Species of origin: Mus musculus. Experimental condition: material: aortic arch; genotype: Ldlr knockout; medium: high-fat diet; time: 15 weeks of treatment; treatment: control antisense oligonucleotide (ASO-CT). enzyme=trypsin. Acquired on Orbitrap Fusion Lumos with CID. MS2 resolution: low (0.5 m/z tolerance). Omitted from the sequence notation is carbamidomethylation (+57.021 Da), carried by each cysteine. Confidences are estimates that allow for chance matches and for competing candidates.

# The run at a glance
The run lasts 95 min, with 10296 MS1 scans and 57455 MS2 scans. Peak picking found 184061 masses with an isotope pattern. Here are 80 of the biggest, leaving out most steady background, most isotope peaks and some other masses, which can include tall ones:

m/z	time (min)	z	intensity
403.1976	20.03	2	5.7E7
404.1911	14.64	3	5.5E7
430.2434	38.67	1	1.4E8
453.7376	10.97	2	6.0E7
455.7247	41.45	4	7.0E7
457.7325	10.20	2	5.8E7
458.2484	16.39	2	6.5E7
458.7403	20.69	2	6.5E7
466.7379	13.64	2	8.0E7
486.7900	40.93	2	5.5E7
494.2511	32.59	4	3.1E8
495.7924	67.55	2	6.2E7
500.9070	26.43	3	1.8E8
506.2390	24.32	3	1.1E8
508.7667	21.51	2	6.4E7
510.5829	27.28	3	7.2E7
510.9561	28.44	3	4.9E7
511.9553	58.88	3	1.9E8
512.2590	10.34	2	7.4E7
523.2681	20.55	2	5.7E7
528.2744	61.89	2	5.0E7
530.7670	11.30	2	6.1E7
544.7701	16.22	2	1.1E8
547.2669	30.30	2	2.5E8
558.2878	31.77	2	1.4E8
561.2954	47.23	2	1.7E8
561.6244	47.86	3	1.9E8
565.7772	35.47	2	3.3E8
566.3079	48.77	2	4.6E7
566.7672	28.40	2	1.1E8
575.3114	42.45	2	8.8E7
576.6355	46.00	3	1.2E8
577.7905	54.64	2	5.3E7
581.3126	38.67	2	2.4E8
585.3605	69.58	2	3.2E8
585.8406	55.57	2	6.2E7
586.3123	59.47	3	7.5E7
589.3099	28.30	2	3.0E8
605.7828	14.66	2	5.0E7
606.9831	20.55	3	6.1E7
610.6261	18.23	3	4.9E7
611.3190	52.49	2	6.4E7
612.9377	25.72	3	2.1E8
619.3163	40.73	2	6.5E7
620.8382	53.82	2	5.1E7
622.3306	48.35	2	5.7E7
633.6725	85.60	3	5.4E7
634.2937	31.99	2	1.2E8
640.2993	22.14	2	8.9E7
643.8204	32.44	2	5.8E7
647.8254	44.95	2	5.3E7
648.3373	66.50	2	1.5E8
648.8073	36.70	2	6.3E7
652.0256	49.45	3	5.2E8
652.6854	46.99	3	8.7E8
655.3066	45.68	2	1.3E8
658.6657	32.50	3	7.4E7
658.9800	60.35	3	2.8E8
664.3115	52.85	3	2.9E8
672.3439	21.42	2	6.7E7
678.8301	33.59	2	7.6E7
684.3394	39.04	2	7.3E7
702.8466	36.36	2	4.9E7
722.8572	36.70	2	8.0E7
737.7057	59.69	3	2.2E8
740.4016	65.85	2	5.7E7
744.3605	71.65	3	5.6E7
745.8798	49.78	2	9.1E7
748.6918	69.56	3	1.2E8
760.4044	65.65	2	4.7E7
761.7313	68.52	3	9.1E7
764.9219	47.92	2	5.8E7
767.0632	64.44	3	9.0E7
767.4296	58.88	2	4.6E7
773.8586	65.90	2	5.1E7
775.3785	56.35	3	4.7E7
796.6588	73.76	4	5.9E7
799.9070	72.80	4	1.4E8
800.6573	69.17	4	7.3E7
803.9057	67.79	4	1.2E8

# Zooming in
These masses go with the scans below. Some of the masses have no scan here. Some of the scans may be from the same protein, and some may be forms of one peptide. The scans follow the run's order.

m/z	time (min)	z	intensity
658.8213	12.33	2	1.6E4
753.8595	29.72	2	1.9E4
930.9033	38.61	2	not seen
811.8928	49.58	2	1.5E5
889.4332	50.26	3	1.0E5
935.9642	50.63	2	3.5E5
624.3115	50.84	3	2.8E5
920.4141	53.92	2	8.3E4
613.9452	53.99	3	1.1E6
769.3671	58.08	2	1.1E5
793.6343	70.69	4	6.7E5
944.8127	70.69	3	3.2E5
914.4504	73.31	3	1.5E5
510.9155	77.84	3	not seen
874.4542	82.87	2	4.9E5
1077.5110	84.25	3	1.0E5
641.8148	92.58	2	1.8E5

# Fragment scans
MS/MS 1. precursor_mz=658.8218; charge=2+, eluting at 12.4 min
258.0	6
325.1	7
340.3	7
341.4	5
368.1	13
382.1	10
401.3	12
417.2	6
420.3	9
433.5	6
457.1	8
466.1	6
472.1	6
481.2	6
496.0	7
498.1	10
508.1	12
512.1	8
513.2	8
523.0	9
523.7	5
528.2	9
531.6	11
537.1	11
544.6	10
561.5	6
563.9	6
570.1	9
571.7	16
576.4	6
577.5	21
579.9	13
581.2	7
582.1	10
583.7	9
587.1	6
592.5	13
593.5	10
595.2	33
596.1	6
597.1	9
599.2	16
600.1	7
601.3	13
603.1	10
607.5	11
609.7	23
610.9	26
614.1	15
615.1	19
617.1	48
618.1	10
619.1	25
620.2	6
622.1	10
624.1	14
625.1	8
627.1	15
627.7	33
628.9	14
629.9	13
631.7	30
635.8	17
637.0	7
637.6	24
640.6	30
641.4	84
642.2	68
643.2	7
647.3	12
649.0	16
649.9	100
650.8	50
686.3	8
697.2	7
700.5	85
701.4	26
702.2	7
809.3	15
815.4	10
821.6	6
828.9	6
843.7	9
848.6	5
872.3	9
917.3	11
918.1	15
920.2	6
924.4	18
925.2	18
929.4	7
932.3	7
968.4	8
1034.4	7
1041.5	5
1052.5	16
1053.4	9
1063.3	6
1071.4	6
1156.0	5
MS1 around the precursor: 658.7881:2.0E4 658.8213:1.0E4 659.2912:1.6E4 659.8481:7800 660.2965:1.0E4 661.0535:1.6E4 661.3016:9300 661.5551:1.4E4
Fragment assignments: no ion series assigned
Putative peptide: no confident match

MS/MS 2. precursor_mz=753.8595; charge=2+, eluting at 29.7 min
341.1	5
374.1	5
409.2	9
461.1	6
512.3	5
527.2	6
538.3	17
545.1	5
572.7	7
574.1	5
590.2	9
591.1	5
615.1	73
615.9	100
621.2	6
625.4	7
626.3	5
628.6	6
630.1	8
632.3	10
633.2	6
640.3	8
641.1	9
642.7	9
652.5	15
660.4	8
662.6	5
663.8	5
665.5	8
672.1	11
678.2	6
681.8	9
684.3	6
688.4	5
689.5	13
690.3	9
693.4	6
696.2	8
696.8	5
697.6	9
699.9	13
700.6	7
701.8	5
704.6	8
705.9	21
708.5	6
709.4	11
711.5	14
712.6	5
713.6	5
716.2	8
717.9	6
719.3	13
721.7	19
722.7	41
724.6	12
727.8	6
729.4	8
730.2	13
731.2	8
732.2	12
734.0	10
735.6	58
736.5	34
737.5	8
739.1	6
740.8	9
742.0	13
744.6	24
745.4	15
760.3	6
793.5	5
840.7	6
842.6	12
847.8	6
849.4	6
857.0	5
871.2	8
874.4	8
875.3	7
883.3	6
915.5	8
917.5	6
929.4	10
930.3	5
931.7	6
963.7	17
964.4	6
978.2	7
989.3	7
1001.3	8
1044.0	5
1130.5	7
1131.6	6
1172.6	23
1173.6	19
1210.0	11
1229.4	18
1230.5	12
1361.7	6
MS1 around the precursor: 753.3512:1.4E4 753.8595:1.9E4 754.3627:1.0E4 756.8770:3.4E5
Fragment assignments: 632.3 is y5, 760.3 is y6, 1130.5 is y9, 729.4 is b6-H2O, 730.2 is b6-NH3, 731.2 is b6-NH3 13C, 1131.6 is y9 13C
Putative peptide: M[Oxidation]TQEQLQNELEK [0.95]
From: ELKS/Rab6-interacting/CAST family member 1 (Erc1, Q99MI1)

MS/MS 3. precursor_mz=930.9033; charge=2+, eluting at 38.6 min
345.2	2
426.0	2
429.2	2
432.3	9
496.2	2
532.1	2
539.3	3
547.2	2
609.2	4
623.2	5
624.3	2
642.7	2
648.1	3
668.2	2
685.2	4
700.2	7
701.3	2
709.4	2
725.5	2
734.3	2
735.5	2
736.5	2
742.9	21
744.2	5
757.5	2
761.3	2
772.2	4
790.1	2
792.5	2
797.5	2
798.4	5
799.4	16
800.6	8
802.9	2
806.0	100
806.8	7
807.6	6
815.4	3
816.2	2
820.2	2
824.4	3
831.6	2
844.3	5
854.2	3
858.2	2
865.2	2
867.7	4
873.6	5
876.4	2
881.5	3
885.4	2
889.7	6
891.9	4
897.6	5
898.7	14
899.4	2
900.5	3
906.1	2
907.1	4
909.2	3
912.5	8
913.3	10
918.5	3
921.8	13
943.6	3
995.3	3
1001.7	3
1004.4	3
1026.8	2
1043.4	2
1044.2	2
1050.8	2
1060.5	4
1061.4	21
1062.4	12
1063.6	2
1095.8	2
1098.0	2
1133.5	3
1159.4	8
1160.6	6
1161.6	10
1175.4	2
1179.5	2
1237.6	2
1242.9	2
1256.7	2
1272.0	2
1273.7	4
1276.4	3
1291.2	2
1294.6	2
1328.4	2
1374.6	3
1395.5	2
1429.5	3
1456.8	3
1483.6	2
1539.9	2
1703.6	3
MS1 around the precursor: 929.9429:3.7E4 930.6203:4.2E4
Fragment assignments: 345.2 is y3, 432.3 is y4, 547.2 is y5, 844.3 is y8, 1133.5 is y11, 806.0 is y15^2, 815.4 is b7, 1429.5 is b13, 700.2 is a6, 921.8 is prec-H2O^2
Putative peptide: YSPGYCSSDSPLDSPTK [0.99]
From: Diacylglycerol lipase-beta (Daglb, Q91WC9)

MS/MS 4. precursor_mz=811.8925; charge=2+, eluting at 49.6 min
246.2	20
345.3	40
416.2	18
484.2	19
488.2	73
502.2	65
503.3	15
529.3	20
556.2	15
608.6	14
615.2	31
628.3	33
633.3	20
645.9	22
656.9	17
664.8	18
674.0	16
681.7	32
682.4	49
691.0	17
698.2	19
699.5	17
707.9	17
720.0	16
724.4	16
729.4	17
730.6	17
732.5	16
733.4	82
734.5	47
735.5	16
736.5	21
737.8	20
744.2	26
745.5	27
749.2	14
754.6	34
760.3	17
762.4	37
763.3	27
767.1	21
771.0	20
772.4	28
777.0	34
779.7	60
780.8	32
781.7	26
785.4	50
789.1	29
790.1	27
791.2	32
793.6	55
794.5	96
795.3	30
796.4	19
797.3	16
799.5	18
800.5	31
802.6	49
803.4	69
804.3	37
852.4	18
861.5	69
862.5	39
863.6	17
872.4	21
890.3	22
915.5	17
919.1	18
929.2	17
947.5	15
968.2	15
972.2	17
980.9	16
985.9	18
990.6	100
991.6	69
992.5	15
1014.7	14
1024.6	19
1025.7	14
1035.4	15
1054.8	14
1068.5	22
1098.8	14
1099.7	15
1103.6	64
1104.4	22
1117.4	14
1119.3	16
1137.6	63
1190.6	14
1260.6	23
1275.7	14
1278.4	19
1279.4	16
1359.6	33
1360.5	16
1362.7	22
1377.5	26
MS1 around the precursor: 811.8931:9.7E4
Fragment assignments: 246.2 is y2, 345.3 is y3, 416.2 is y4, 529.3 is y5, 733.4 is y7, 861.5 is y8, 990.6 is y9, 1103.6 is y10, 1275.7 is y12, 1362.7 is y13, 682.4 is y13^2, 633.3 is b6, 762.4 is b7, 890.3 is b8, 947.5 is b9, 1377.5 is b13, 502.2 is b5-H2O, 615.2 is b6-H2O, 744.2 is b7-H2O, 872.4 is b8-H2O, 1260.6 is b12-H2O, 1359.6 is b13-H2O, 802.6 is prec-H2O^2, 503.3 is b5-H2O 13C, 734.5 is y7 13C, 862.5 is y8 13C, 991.6 is y9 13C, 1360.5 is b13-H2O 13C
Putative peptide: EMSGDLEQGM[Oxidation]LAVVK [0.99]
From: Annexin A11 (Anxa11, P97384)

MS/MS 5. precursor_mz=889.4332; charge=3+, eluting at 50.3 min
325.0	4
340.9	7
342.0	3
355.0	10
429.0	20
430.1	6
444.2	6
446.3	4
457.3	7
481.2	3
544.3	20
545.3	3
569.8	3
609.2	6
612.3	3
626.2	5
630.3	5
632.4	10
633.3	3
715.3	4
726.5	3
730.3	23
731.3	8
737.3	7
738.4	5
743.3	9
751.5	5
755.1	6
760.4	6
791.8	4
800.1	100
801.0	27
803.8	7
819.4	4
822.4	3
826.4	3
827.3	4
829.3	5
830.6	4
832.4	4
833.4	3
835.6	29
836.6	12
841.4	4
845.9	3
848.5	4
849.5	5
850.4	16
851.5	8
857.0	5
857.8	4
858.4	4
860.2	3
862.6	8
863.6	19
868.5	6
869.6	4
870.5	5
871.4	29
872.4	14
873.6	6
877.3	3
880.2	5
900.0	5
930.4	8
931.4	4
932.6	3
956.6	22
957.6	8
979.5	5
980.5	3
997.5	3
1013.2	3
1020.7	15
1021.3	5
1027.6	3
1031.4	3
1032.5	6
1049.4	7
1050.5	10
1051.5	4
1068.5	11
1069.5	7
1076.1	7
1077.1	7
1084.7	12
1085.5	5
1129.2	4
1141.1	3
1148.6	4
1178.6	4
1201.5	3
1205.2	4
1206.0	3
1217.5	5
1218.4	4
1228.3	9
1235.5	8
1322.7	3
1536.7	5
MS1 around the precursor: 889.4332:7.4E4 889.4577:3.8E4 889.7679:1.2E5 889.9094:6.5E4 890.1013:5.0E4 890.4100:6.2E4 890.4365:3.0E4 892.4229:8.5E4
Fragment assignments: 632.4 is y5, 751.5 is y13^2, 800.1 is y14^2, 835.6 is y15^2, 900.0 is y16^2, 956.6 is y17^2, 1020.7 is y18^2, 1084.7 is y19^2, 1205.2 is y21^2, 868.5 is b7, 997.5 is b8, 1068.5 is b9, 481.2 is b4-H2O, 850.4 is b7-H2O, 979.5 is b8-H2O, 1050.5 is b9-H2O, 633.3 is y5 13C, 1069.5 is b9 13C
Putative peptide: EQLQQQLEAPPTQSDGHFLQESR [0.90]
From: Syncoilin (Sync, Q9EPM5)

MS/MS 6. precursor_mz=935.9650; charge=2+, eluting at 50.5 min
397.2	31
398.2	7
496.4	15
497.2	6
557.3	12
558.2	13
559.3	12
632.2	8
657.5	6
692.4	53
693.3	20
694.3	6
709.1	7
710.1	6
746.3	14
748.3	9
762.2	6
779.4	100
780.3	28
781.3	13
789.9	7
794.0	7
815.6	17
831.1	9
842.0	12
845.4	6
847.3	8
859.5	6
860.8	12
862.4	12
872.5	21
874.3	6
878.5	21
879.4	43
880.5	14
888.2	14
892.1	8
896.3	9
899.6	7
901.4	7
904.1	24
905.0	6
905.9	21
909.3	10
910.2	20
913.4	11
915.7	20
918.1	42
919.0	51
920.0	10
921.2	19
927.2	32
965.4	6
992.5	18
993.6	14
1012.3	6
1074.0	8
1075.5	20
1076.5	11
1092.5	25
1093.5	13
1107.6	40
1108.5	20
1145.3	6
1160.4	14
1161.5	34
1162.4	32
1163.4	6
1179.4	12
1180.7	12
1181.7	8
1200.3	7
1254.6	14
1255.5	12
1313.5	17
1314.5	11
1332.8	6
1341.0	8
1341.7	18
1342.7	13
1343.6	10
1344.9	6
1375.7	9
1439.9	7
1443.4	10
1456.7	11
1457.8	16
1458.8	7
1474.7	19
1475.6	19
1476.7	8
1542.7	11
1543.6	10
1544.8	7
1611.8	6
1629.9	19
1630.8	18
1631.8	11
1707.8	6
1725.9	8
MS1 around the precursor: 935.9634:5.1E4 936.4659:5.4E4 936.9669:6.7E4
Fragment assignments: 397.2 is y3, 496.4 is y4, 692.4 is y6, 779.4 is y7, 878.5 is y8, 992.5 is y9, 1107.6 is y10, 1254.6 is y11, 1341.7 is y12, 1542.7 is y14, 1629.9 is y15, 815.6 is y15^2, 879.4 is b8, 1092.5 is b10, 1179.4 is b11, 1375.7 is b13, 1474.7 is b14, 1611.8 is y15-H2O, 746.3 is b7-H2O, 862.4 is b8-NH3, 1075.5 is b10-NH3, 1161.5 is b11-H2O, 1456.7 is b14-H2O, 1457.8 is b14-NH3, 1707.8 is b16-NH3, 965.4 is a9, 927.2 is prec-H2O^2, 497.2 is y4 13C, 693.3 is y6 13C, 780.3 is y7 13C, 880.5 is b8 13C, 1076.5 is b10-NH3 13C, 1093.5 is b10 13C, 1108.5 is y10 13C, 1255.5 is y11 13C, 1342.7 is y12 13C, 1458.8 is b14-NH3 13C, 1475.6 is b14 13C, 1543.6 is y14 13C, 1630.8 is y15 13C
Putative peptide: IQSSNSFDNVSPVVSYK [0.99]
From: Integrin alpha-V (Itgav, P43406)

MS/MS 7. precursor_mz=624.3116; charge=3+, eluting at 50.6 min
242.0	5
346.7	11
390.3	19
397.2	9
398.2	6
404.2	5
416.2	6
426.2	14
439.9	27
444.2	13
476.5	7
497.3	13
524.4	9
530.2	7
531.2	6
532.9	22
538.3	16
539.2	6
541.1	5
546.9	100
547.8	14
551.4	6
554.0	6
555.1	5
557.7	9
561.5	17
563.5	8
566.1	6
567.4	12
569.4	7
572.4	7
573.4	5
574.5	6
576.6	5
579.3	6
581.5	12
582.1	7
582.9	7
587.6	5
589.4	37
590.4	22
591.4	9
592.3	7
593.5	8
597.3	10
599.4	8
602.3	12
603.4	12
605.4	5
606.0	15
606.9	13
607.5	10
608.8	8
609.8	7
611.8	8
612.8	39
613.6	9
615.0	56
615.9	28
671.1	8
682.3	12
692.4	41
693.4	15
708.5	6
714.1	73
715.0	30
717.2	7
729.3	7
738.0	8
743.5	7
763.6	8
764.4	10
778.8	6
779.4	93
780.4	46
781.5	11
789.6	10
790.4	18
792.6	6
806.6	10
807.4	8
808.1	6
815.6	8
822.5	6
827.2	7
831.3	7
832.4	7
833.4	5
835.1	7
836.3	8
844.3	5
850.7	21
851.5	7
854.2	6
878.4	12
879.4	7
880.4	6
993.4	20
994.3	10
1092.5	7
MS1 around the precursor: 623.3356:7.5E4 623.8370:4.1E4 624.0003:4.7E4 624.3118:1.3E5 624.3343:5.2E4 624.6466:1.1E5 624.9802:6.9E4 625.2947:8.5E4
Same neutral mass as scan 6, in a different charge state and at about the same time. Recurring here: that scan's b10, y3, y6, y7, y8 and y15^2.
Fragment assignments: 397.2 is y3, 692.4 is y6, 346.7 is y6^2, 779.4 is y7, 390.3 is y7^2, 878.4 is y8, 439.9 is y8^2, 815.6 is y15^2, 242.0 is b2, 416.2 is b4, 530.2 is b5, 764.4 is b7, 993.4 is b9, 1092.5 is b10, 546.9 is b10^2, 738.0 is b14^2, 599.4 is b6-H2O, 581.5 is b11-H2O^2, 693.4 is y6 13C, 780.4 is y7 13C, 994.3 is b9 13C
Putative peptide: IQSSNSFDNVSPVVSYK [0.99]
From: Integrin alpha-V (Itgav, P43406)

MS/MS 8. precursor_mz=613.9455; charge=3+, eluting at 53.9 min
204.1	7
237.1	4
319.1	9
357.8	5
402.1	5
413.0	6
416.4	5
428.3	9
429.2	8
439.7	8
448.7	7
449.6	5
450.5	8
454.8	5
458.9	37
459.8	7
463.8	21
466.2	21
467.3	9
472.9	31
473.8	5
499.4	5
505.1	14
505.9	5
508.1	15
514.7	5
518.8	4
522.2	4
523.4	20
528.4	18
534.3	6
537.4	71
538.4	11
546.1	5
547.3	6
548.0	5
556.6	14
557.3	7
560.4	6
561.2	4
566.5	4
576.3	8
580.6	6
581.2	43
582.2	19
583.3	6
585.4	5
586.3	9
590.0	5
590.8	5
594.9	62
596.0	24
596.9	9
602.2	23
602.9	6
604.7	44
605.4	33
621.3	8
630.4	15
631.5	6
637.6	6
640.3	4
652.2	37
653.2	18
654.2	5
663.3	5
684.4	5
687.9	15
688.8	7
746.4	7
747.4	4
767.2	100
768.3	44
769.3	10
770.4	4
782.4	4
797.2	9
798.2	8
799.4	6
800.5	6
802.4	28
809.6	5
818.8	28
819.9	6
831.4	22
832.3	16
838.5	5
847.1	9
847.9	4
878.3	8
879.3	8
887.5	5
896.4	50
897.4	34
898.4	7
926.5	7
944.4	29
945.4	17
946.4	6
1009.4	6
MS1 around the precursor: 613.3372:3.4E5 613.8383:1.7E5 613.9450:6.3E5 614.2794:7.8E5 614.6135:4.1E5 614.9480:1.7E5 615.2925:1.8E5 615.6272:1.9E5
Fragment assignments: 204.1 is y2, 319.1 is y3, 466.2 is y4, 581.2 is y5, 652.2 is y6, 767.2 is y7, 896.4 is y8, 448.7 is y8^2, 1009.4 is y9, 505.1 is y9^2, 847.1 is y16^2, 576.3 is b5, 663.3 is b6, 831.4 is b8, 944.4 is b9, 472.9 is b9^2, 537.4 is b10^2, 594.9 is b11^2, 630.4 is b12^2, 687.9 is b13^2, 926.5 is b9-H2O, 463.8 is b9-H2O^2, 528.4 is b10-H2O^2, 818.8 is b15^2 or y15^2, 582.2 is y5 13C, 653.2 is y6 13C, 768.3 is y7 13C, 897.4 is y8 13C, 945.4 is b9 13C
Putative peptide: FGSFHSPALEDADFDGK [0.99]
From: EH domain-containing protein 2 (Ehd2, Q8BH64)

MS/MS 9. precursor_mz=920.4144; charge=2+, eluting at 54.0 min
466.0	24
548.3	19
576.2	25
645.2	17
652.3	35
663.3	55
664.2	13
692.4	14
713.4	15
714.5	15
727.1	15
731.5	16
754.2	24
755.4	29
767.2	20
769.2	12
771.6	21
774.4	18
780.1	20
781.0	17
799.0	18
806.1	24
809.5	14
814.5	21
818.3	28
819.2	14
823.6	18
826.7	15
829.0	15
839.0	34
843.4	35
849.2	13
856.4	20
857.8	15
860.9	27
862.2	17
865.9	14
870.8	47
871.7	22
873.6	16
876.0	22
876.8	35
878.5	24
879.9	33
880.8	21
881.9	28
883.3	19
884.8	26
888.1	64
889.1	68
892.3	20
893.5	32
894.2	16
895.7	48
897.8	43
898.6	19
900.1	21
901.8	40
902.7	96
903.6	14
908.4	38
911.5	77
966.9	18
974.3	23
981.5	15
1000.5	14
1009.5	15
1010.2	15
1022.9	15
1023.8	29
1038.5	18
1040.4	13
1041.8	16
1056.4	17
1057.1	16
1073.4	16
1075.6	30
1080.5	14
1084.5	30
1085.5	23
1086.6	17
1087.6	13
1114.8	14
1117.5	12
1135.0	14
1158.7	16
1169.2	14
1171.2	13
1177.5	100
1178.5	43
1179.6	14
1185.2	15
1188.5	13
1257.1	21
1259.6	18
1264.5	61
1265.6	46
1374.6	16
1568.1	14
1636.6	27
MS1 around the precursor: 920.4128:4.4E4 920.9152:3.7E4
The same neutral mass as scan 8, at another charge and at about the same time. Recurring here: scan 8's b5, b6, y4, y6, y7 and y9.
Fragment assignments: 466.0 is y4, 652.3 is y6, 767.2 is y7, 1009.5 is y9, 1080.5 is y10, 1177.5 is y11, 1264.5 is y12, 576.2 is b5, 663.3 is b6, 1073.4 is b10, 1188.5 is b11, 1259.6 is b12, 1374.6 is b13, 1636.6 is b15, 645.2 is b6-H2O, 911.5 is prec-H2O^2, 664.2 is b6 13C, 1178.5 is y11 13C, 1265.6 is y12 13C
Putative peptide: FGSFHSPALEDADFDGK [0.99]
From: EH domain-containing protein 2 (Ehd2, Q8BH64)

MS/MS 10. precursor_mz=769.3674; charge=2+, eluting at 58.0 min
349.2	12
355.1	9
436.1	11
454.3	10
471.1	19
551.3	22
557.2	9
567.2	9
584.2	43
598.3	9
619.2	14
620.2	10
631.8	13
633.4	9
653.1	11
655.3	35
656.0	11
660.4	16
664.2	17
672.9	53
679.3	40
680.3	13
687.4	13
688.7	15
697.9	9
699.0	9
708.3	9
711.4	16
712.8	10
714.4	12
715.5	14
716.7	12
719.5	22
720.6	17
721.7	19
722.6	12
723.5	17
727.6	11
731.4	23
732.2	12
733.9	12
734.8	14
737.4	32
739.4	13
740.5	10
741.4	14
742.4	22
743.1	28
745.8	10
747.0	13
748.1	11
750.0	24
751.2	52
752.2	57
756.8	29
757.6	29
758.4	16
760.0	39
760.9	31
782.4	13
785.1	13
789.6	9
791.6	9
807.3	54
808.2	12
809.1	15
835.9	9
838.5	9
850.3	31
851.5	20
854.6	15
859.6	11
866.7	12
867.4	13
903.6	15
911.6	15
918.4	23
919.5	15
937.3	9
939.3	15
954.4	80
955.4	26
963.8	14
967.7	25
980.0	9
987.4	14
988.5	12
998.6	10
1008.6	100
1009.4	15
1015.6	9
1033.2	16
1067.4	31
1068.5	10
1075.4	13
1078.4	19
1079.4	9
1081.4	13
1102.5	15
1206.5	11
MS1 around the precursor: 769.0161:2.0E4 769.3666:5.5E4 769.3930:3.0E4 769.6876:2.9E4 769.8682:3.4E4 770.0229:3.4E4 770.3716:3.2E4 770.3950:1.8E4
Fragment assignments: 349.2 is y3, 436.1 is y4, 551.3 is y5, 679.3 is y6, 807.3 is y7, 954.4 is y8, 1067.4 is y9, 655.3 is y11^2, 471.1 is b4, 584.2 is b5, 731.4 is b6, 987.4 is b8, 1102.5 is b9, 567.2 is b5-NH3, 760.0 is prec-H2O^2, 680.3 is y6 13C, 732.2 is b6 13C, 808.2 is y7 13C, 955.4 is y8 13C, 1068.5 is y9 13C
Putative peptide: DLNQLFQQDSSSR [0.99]
From: ELKS/Rab6-interacting/CAST family member 1 (Erc1, Q99MI1)

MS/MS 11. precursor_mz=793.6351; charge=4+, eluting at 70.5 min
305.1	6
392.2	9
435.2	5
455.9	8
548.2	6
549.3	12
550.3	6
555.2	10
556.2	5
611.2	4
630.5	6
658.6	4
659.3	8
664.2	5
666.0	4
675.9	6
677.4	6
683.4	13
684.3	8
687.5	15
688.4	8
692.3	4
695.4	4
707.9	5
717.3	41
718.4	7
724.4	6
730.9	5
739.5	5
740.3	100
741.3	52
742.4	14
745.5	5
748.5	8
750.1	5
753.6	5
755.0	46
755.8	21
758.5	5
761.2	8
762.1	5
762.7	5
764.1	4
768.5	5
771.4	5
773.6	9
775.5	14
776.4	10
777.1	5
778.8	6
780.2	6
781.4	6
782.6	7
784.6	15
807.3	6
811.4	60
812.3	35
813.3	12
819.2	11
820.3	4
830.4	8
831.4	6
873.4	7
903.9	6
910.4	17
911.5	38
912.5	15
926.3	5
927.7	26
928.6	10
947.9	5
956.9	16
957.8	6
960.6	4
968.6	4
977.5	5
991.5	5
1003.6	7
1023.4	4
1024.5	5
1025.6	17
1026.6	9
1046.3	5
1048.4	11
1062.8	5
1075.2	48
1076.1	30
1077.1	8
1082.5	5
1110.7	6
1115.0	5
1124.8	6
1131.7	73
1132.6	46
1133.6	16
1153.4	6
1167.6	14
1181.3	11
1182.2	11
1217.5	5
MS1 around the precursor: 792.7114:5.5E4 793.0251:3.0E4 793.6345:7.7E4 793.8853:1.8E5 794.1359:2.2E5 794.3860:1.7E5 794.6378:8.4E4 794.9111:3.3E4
Fragment assignments: 305.1 is y3, 392.2 is y4, 555.2 is y5, 683.4 is y6, 740.3 is y7, 811.4 is y8, 910.4 is y9, 455.9 is y9^2, 1023.4 is y10, 768.5 is y15^2, 956.9 is y18^2, 761.2 is b14^2, 819.2 is b15^2, 911.5 is b17^2, 1025.6 is b19^2, 1075.2 is b20^2, 717.3 is b20^3, 1131.7 is b21^2, 755.0 is b21^3, 1181.3 is b22^2, 927.7 is b26^3, 556.2 is y5 13C, 684.3 is y6 13C, 741.3 is y7 13C, 812.3 is y8 13C
Putative peptide: FGSFHSPALEDADFDGKPMVLVAGQYSTGK [0.99]
From: EH domain-containing protein 2 (Ehd2, Q8BH64)

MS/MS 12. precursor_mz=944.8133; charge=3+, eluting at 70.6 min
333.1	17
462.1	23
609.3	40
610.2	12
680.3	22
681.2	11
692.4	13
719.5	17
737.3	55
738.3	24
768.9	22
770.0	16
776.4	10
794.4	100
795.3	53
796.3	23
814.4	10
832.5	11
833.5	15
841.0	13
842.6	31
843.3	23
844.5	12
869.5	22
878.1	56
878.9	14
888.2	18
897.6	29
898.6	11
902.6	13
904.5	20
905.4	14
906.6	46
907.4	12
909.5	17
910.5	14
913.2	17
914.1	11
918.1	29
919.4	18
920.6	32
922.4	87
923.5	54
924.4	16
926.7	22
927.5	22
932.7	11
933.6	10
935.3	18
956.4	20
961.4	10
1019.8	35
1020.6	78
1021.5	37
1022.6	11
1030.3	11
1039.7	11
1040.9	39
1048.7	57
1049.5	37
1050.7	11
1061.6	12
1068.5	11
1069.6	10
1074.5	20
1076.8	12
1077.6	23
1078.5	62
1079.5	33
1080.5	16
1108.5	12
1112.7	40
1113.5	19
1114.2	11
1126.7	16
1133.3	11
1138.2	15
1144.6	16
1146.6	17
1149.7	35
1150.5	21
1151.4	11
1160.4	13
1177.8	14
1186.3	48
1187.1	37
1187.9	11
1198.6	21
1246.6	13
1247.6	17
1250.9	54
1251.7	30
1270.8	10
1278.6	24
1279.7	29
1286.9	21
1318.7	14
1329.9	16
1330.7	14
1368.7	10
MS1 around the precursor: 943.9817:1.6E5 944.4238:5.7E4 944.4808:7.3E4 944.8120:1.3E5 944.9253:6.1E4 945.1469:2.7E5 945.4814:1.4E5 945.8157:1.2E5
Fragment assignments: 333.1 is y3, 462.1 is y4, 609.3 is y5, 680.3 is y6, 737.3 is y7, 794.4 is y8, 922.4 is y9, 1078.5 is y11, 1149.7 is y12, 1278.6 is y13, 1286.9 is y24^2, 1368.7 is b11, 842.6 is b14^2, 878.1 is b15^2, 906.6 is b16^2, 1019.8 is b18^2, 1048.7 is b19^2, 1112.7 is b21^2, 1186.3 is b22^2, 1250.9 is b23^2, 1329.9 is b25^2, 904.5 is y9-H2O, 610.2 is y5 13C, 681.2 is y6 13C, 738.3 is y7 13C, 795.3 is y8 13C, 923.5 is y9 13C, 1079.5 is y11 13C
Putative peptide: LM[Oxidation]PLLRQEELESVEAGVQGGAFEGTR [0.99]
From: EH domain-containing protein 2 (Ehd2, Q8BH64)

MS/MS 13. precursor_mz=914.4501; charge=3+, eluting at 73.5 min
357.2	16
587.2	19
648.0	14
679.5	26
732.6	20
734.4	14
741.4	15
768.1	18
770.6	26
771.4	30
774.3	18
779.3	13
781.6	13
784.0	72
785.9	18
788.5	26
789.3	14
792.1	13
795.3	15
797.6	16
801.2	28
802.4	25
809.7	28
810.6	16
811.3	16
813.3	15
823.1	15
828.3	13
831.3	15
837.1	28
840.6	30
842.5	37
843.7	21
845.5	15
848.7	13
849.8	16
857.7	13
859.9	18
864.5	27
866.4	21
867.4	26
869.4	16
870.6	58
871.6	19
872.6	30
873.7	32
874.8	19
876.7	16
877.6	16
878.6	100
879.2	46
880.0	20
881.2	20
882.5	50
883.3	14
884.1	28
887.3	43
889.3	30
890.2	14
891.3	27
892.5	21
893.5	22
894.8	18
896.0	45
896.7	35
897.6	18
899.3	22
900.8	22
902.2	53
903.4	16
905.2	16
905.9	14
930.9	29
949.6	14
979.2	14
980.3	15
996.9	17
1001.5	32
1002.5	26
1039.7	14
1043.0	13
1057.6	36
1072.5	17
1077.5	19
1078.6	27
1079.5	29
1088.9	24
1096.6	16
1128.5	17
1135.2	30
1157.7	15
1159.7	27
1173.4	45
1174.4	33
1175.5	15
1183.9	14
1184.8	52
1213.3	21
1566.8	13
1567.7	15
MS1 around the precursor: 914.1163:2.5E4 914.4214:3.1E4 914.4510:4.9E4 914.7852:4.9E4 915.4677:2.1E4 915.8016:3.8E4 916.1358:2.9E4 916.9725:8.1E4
Fragment assignments: 788.5 is y8, 887.3 is y9, 1001.5 is y11, 1072.5 is y12, 741.4 is b7, 870.6 is b8, 1077.5 is b22^2, 1184.8 is b24^2, 869.4 is y9-H2O, 771.4 is b15^2 or y8-NH3, 789.3 is y8 13C, 871.6 is b8 13C
Putative peptide: AMLPKSLEQ[Deamidated]ADAPTSQAGGVEAQSPGTV [0.35] / AMLPKSLEQADAPTSQ[Deamidated]AGGVEAQSPGTV [0.20]
The fragments leave the site open.
From: Syncoilin (Sync, Q9EPM5), if the peptide is right

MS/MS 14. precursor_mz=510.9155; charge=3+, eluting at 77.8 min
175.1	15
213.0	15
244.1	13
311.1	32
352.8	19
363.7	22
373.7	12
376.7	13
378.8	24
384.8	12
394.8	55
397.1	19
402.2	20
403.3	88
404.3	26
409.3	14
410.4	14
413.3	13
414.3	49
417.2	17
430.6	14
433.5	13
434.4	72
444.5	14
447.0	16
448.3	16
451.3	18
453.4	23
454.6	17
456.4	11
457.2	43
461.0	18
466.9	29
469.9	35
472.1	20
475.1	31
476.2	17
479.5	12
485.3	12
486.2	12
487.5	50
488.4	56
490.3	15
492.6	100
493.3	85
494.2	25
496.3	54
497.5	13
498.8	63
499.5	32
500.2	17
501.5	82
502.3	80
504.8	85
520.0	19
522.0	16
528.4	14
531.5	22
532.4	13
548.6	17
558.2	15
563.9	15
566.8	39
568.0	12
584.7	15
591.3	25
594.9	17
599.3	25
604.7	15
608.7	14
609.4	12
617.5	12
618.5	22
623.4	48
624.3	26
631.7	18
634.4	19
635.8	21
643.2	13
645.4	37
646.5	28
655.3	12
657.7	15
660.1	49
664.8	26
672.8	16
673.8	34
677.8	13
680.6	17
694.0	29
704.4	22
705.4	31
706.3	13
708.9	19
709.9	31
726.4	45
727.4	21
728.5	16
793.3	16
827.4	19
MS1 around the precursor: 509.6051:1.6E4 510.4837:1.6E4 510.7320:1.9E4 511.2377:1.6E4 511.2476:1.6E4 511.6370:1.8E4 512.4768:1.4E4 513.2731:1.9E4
Fragment assignments: no ion series assigned
Putative peptide: unassigned

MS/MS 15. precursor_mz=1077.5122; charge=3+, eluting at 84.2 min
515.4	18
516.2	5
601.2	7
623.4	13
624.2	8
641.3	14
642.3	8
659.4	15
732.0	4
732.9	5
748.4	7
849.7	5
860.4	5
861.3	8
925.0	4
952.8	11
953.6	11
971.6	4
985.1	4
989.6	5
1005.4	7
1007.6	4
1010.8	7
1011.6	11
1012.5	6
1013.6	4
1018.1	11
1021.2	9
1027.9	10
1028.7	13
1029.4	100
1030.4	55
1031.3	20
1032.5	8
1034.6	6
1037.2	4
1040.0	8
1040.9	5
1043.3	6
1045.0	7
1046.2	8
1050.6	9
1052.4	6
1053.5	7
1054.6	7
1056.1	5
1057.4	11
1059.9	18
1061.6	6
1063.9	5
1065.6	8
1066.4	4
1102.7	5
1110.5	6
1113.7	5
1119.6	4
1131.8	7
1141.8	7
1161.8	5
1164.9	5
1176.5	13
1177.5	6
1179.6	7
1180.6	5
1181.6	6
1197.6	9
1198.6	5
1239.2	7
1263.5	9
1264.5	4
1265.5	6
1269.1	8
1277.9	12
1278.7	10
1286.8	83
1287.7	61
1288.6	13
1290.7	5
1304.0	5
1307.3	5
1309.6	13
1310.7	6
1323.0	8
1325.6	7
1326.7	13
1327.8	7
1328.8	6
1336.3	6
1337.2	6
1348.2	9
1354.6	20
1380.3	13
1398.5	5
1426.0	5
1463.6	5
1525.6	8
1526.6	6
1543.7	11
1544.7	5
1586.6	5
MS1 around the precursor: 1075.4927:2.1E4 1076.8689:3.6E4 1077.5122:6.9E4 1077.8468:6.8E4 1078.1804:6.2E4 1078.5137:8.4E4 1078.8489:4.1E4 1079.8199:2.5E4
Fragment assignments: 601.2 is y5, 748.4 is y6, 1029.4 is y9, 515.4 is y9^2, 1176.5 is y10, 1263.5 is y11, 860.4 is y15^2, 952.8 is y17^2, 1286.8 is y23^2, 659.4 is b7, 971.6 is b10, 1197.6 is b12, 1326.7 is b13, 1027.9 is b20^2, 641.3 is b7-H2O, 1179.6 is b12-H2O, 1309.6 is b13-NH3, 1030.4 is y9 13C, 1177.5 is y10 13C, 1264.5 is y11 13C, 1310.7 is b13-NH3 13C, 1327.8 is b13 13C
Putative peptide: STGLNSVPSQILEGQWAAQSM[Oxidation]PPSFGYSM[Oxidation]K [0.90]
From: Integrin alpha-V (Itgav, P43406)

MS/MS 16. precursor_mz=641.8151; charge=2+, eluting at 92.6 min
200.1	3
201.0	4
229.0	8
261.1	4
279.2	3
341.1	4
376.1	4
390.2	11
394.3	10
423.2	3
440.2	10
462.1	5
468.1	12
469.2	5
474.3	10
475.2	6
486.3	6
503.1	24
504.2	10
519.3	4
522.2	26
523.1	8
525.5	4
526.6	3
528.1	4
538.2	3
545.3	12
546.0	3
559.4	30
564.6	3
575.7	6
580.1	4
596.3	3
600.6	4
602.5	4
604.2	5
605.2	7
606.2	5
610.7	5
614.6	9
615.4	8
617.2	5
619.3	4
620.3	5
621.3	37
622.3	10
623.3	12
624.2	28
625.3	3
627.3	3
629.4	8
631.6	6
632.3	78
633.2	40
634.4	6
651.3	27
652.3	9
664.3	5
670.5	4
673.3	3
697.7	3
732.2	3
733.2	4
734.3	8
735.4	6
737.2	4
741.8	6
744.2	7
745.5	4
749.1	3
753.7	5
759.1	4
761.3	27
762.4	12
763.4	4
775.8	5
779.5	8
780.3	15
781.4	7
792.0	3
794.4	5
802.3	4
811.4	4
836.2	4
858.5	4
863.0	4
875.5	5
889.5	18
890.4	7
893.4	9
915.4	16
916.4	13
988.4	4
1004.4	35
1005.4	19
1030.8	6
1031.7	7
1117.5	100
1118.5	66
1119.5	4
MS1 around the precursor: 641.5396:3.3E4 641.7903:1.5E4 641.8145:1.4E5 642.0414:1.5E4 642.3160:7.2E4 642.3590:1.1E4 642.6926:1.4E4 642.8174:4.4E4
Fragment assignments: 279.2 is y2, 394.3 is y3, 522.2 is y4, 651.3 is y5, 780.3 is y6, 893.4 is y7, 390.2 is b3, 503.1 is b4, 632.3 is b5, 761.3 is b6, 889.5 is b7, 1004.4 is b8, 1117.5 is b9, 376.1 is y3-H2O, 523.1 is y4 13C, 652.3 is y5 13C, 762.4 is b6 13C, 781.4 is y6 13C, 890.4 is b7 13C, 1118.5 is b9 13C
Putative peptide: LFELEEQDLF [0.99]
From: EH domain-containing protein 2 (Ehd2, Q8BH64)

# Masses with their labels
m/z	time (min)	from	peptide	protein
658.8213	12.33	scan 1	no label	-
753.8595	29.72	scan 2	M[Oxidation]TQEQLQNELEK	Erc1
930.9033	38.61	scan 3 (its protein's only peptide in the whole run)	YSPGYCSSDSPLDSPTK	Daglb (rests on one peptide)
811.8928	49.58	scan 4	EMSGDLEQGM[Oxidation]LAVVK	Anxa11
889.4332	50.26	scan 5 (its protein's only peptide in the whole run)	EQLQQQLEAPPTQSDGHFLQESR	Sync (rests on one peptide)
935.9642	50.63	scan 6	IQSSNSFDNVSPVVSYK	Itgav
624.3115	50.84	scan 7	IQSSNSFDNVSPVVSYK	Itgav
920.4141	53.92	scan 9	FGSFHSPALEDADFDGK	Ehd2
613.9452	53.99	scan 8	FGSFHSPALEDADFDGK	Ehd2
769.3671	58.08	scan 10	DLNQLFQQDSSSR	Erc1
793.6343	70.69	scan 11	FGSFHSPALEDADFDGKPMVLVAGQYSTGK	Ehd2
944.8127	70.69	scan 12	LM[Oxidation]PLLRQEELESVEAGVQGGAFEGTR	Ehd2
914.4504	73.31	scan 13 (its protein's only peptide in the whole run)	AMLPKSLEQ[Deamidated]ADAPTSQAGGVEAQSPGTV (only a guess)	Sync, if the peptide is right (rests on one peptide)
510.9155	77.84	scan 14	no label	-
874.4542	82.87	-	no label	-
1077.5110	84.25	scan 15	STGLNSVPSQILEGQWAAQSM[Oxidation]PPSFGYSM[Oxidation]K	Itgav
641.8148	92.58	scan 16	LFELEEQDLF	Ehd2

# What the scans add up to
- Scans 2 and 10: 2 peptides of ELKS/Rab6-interacting/CAST family member 1 (Erc1, Q99MI1). These scans cover residues 241-253 and 1071-1082 of its 1120 residues.
- Scans 6, 7 and 15: 2 peptides of Integrin alpha-V (Itgav, P43406). These scans cover residues 410-439 and 747-763 of its 1044 residues.
- Scans 8, 9, 11, 12 and 16: 4 peptides of EH domain-containing protein 2 (Ehd2, Q8BH64). These scans cover residues 42-71, 270-279 and 393-418 of its 543 residues.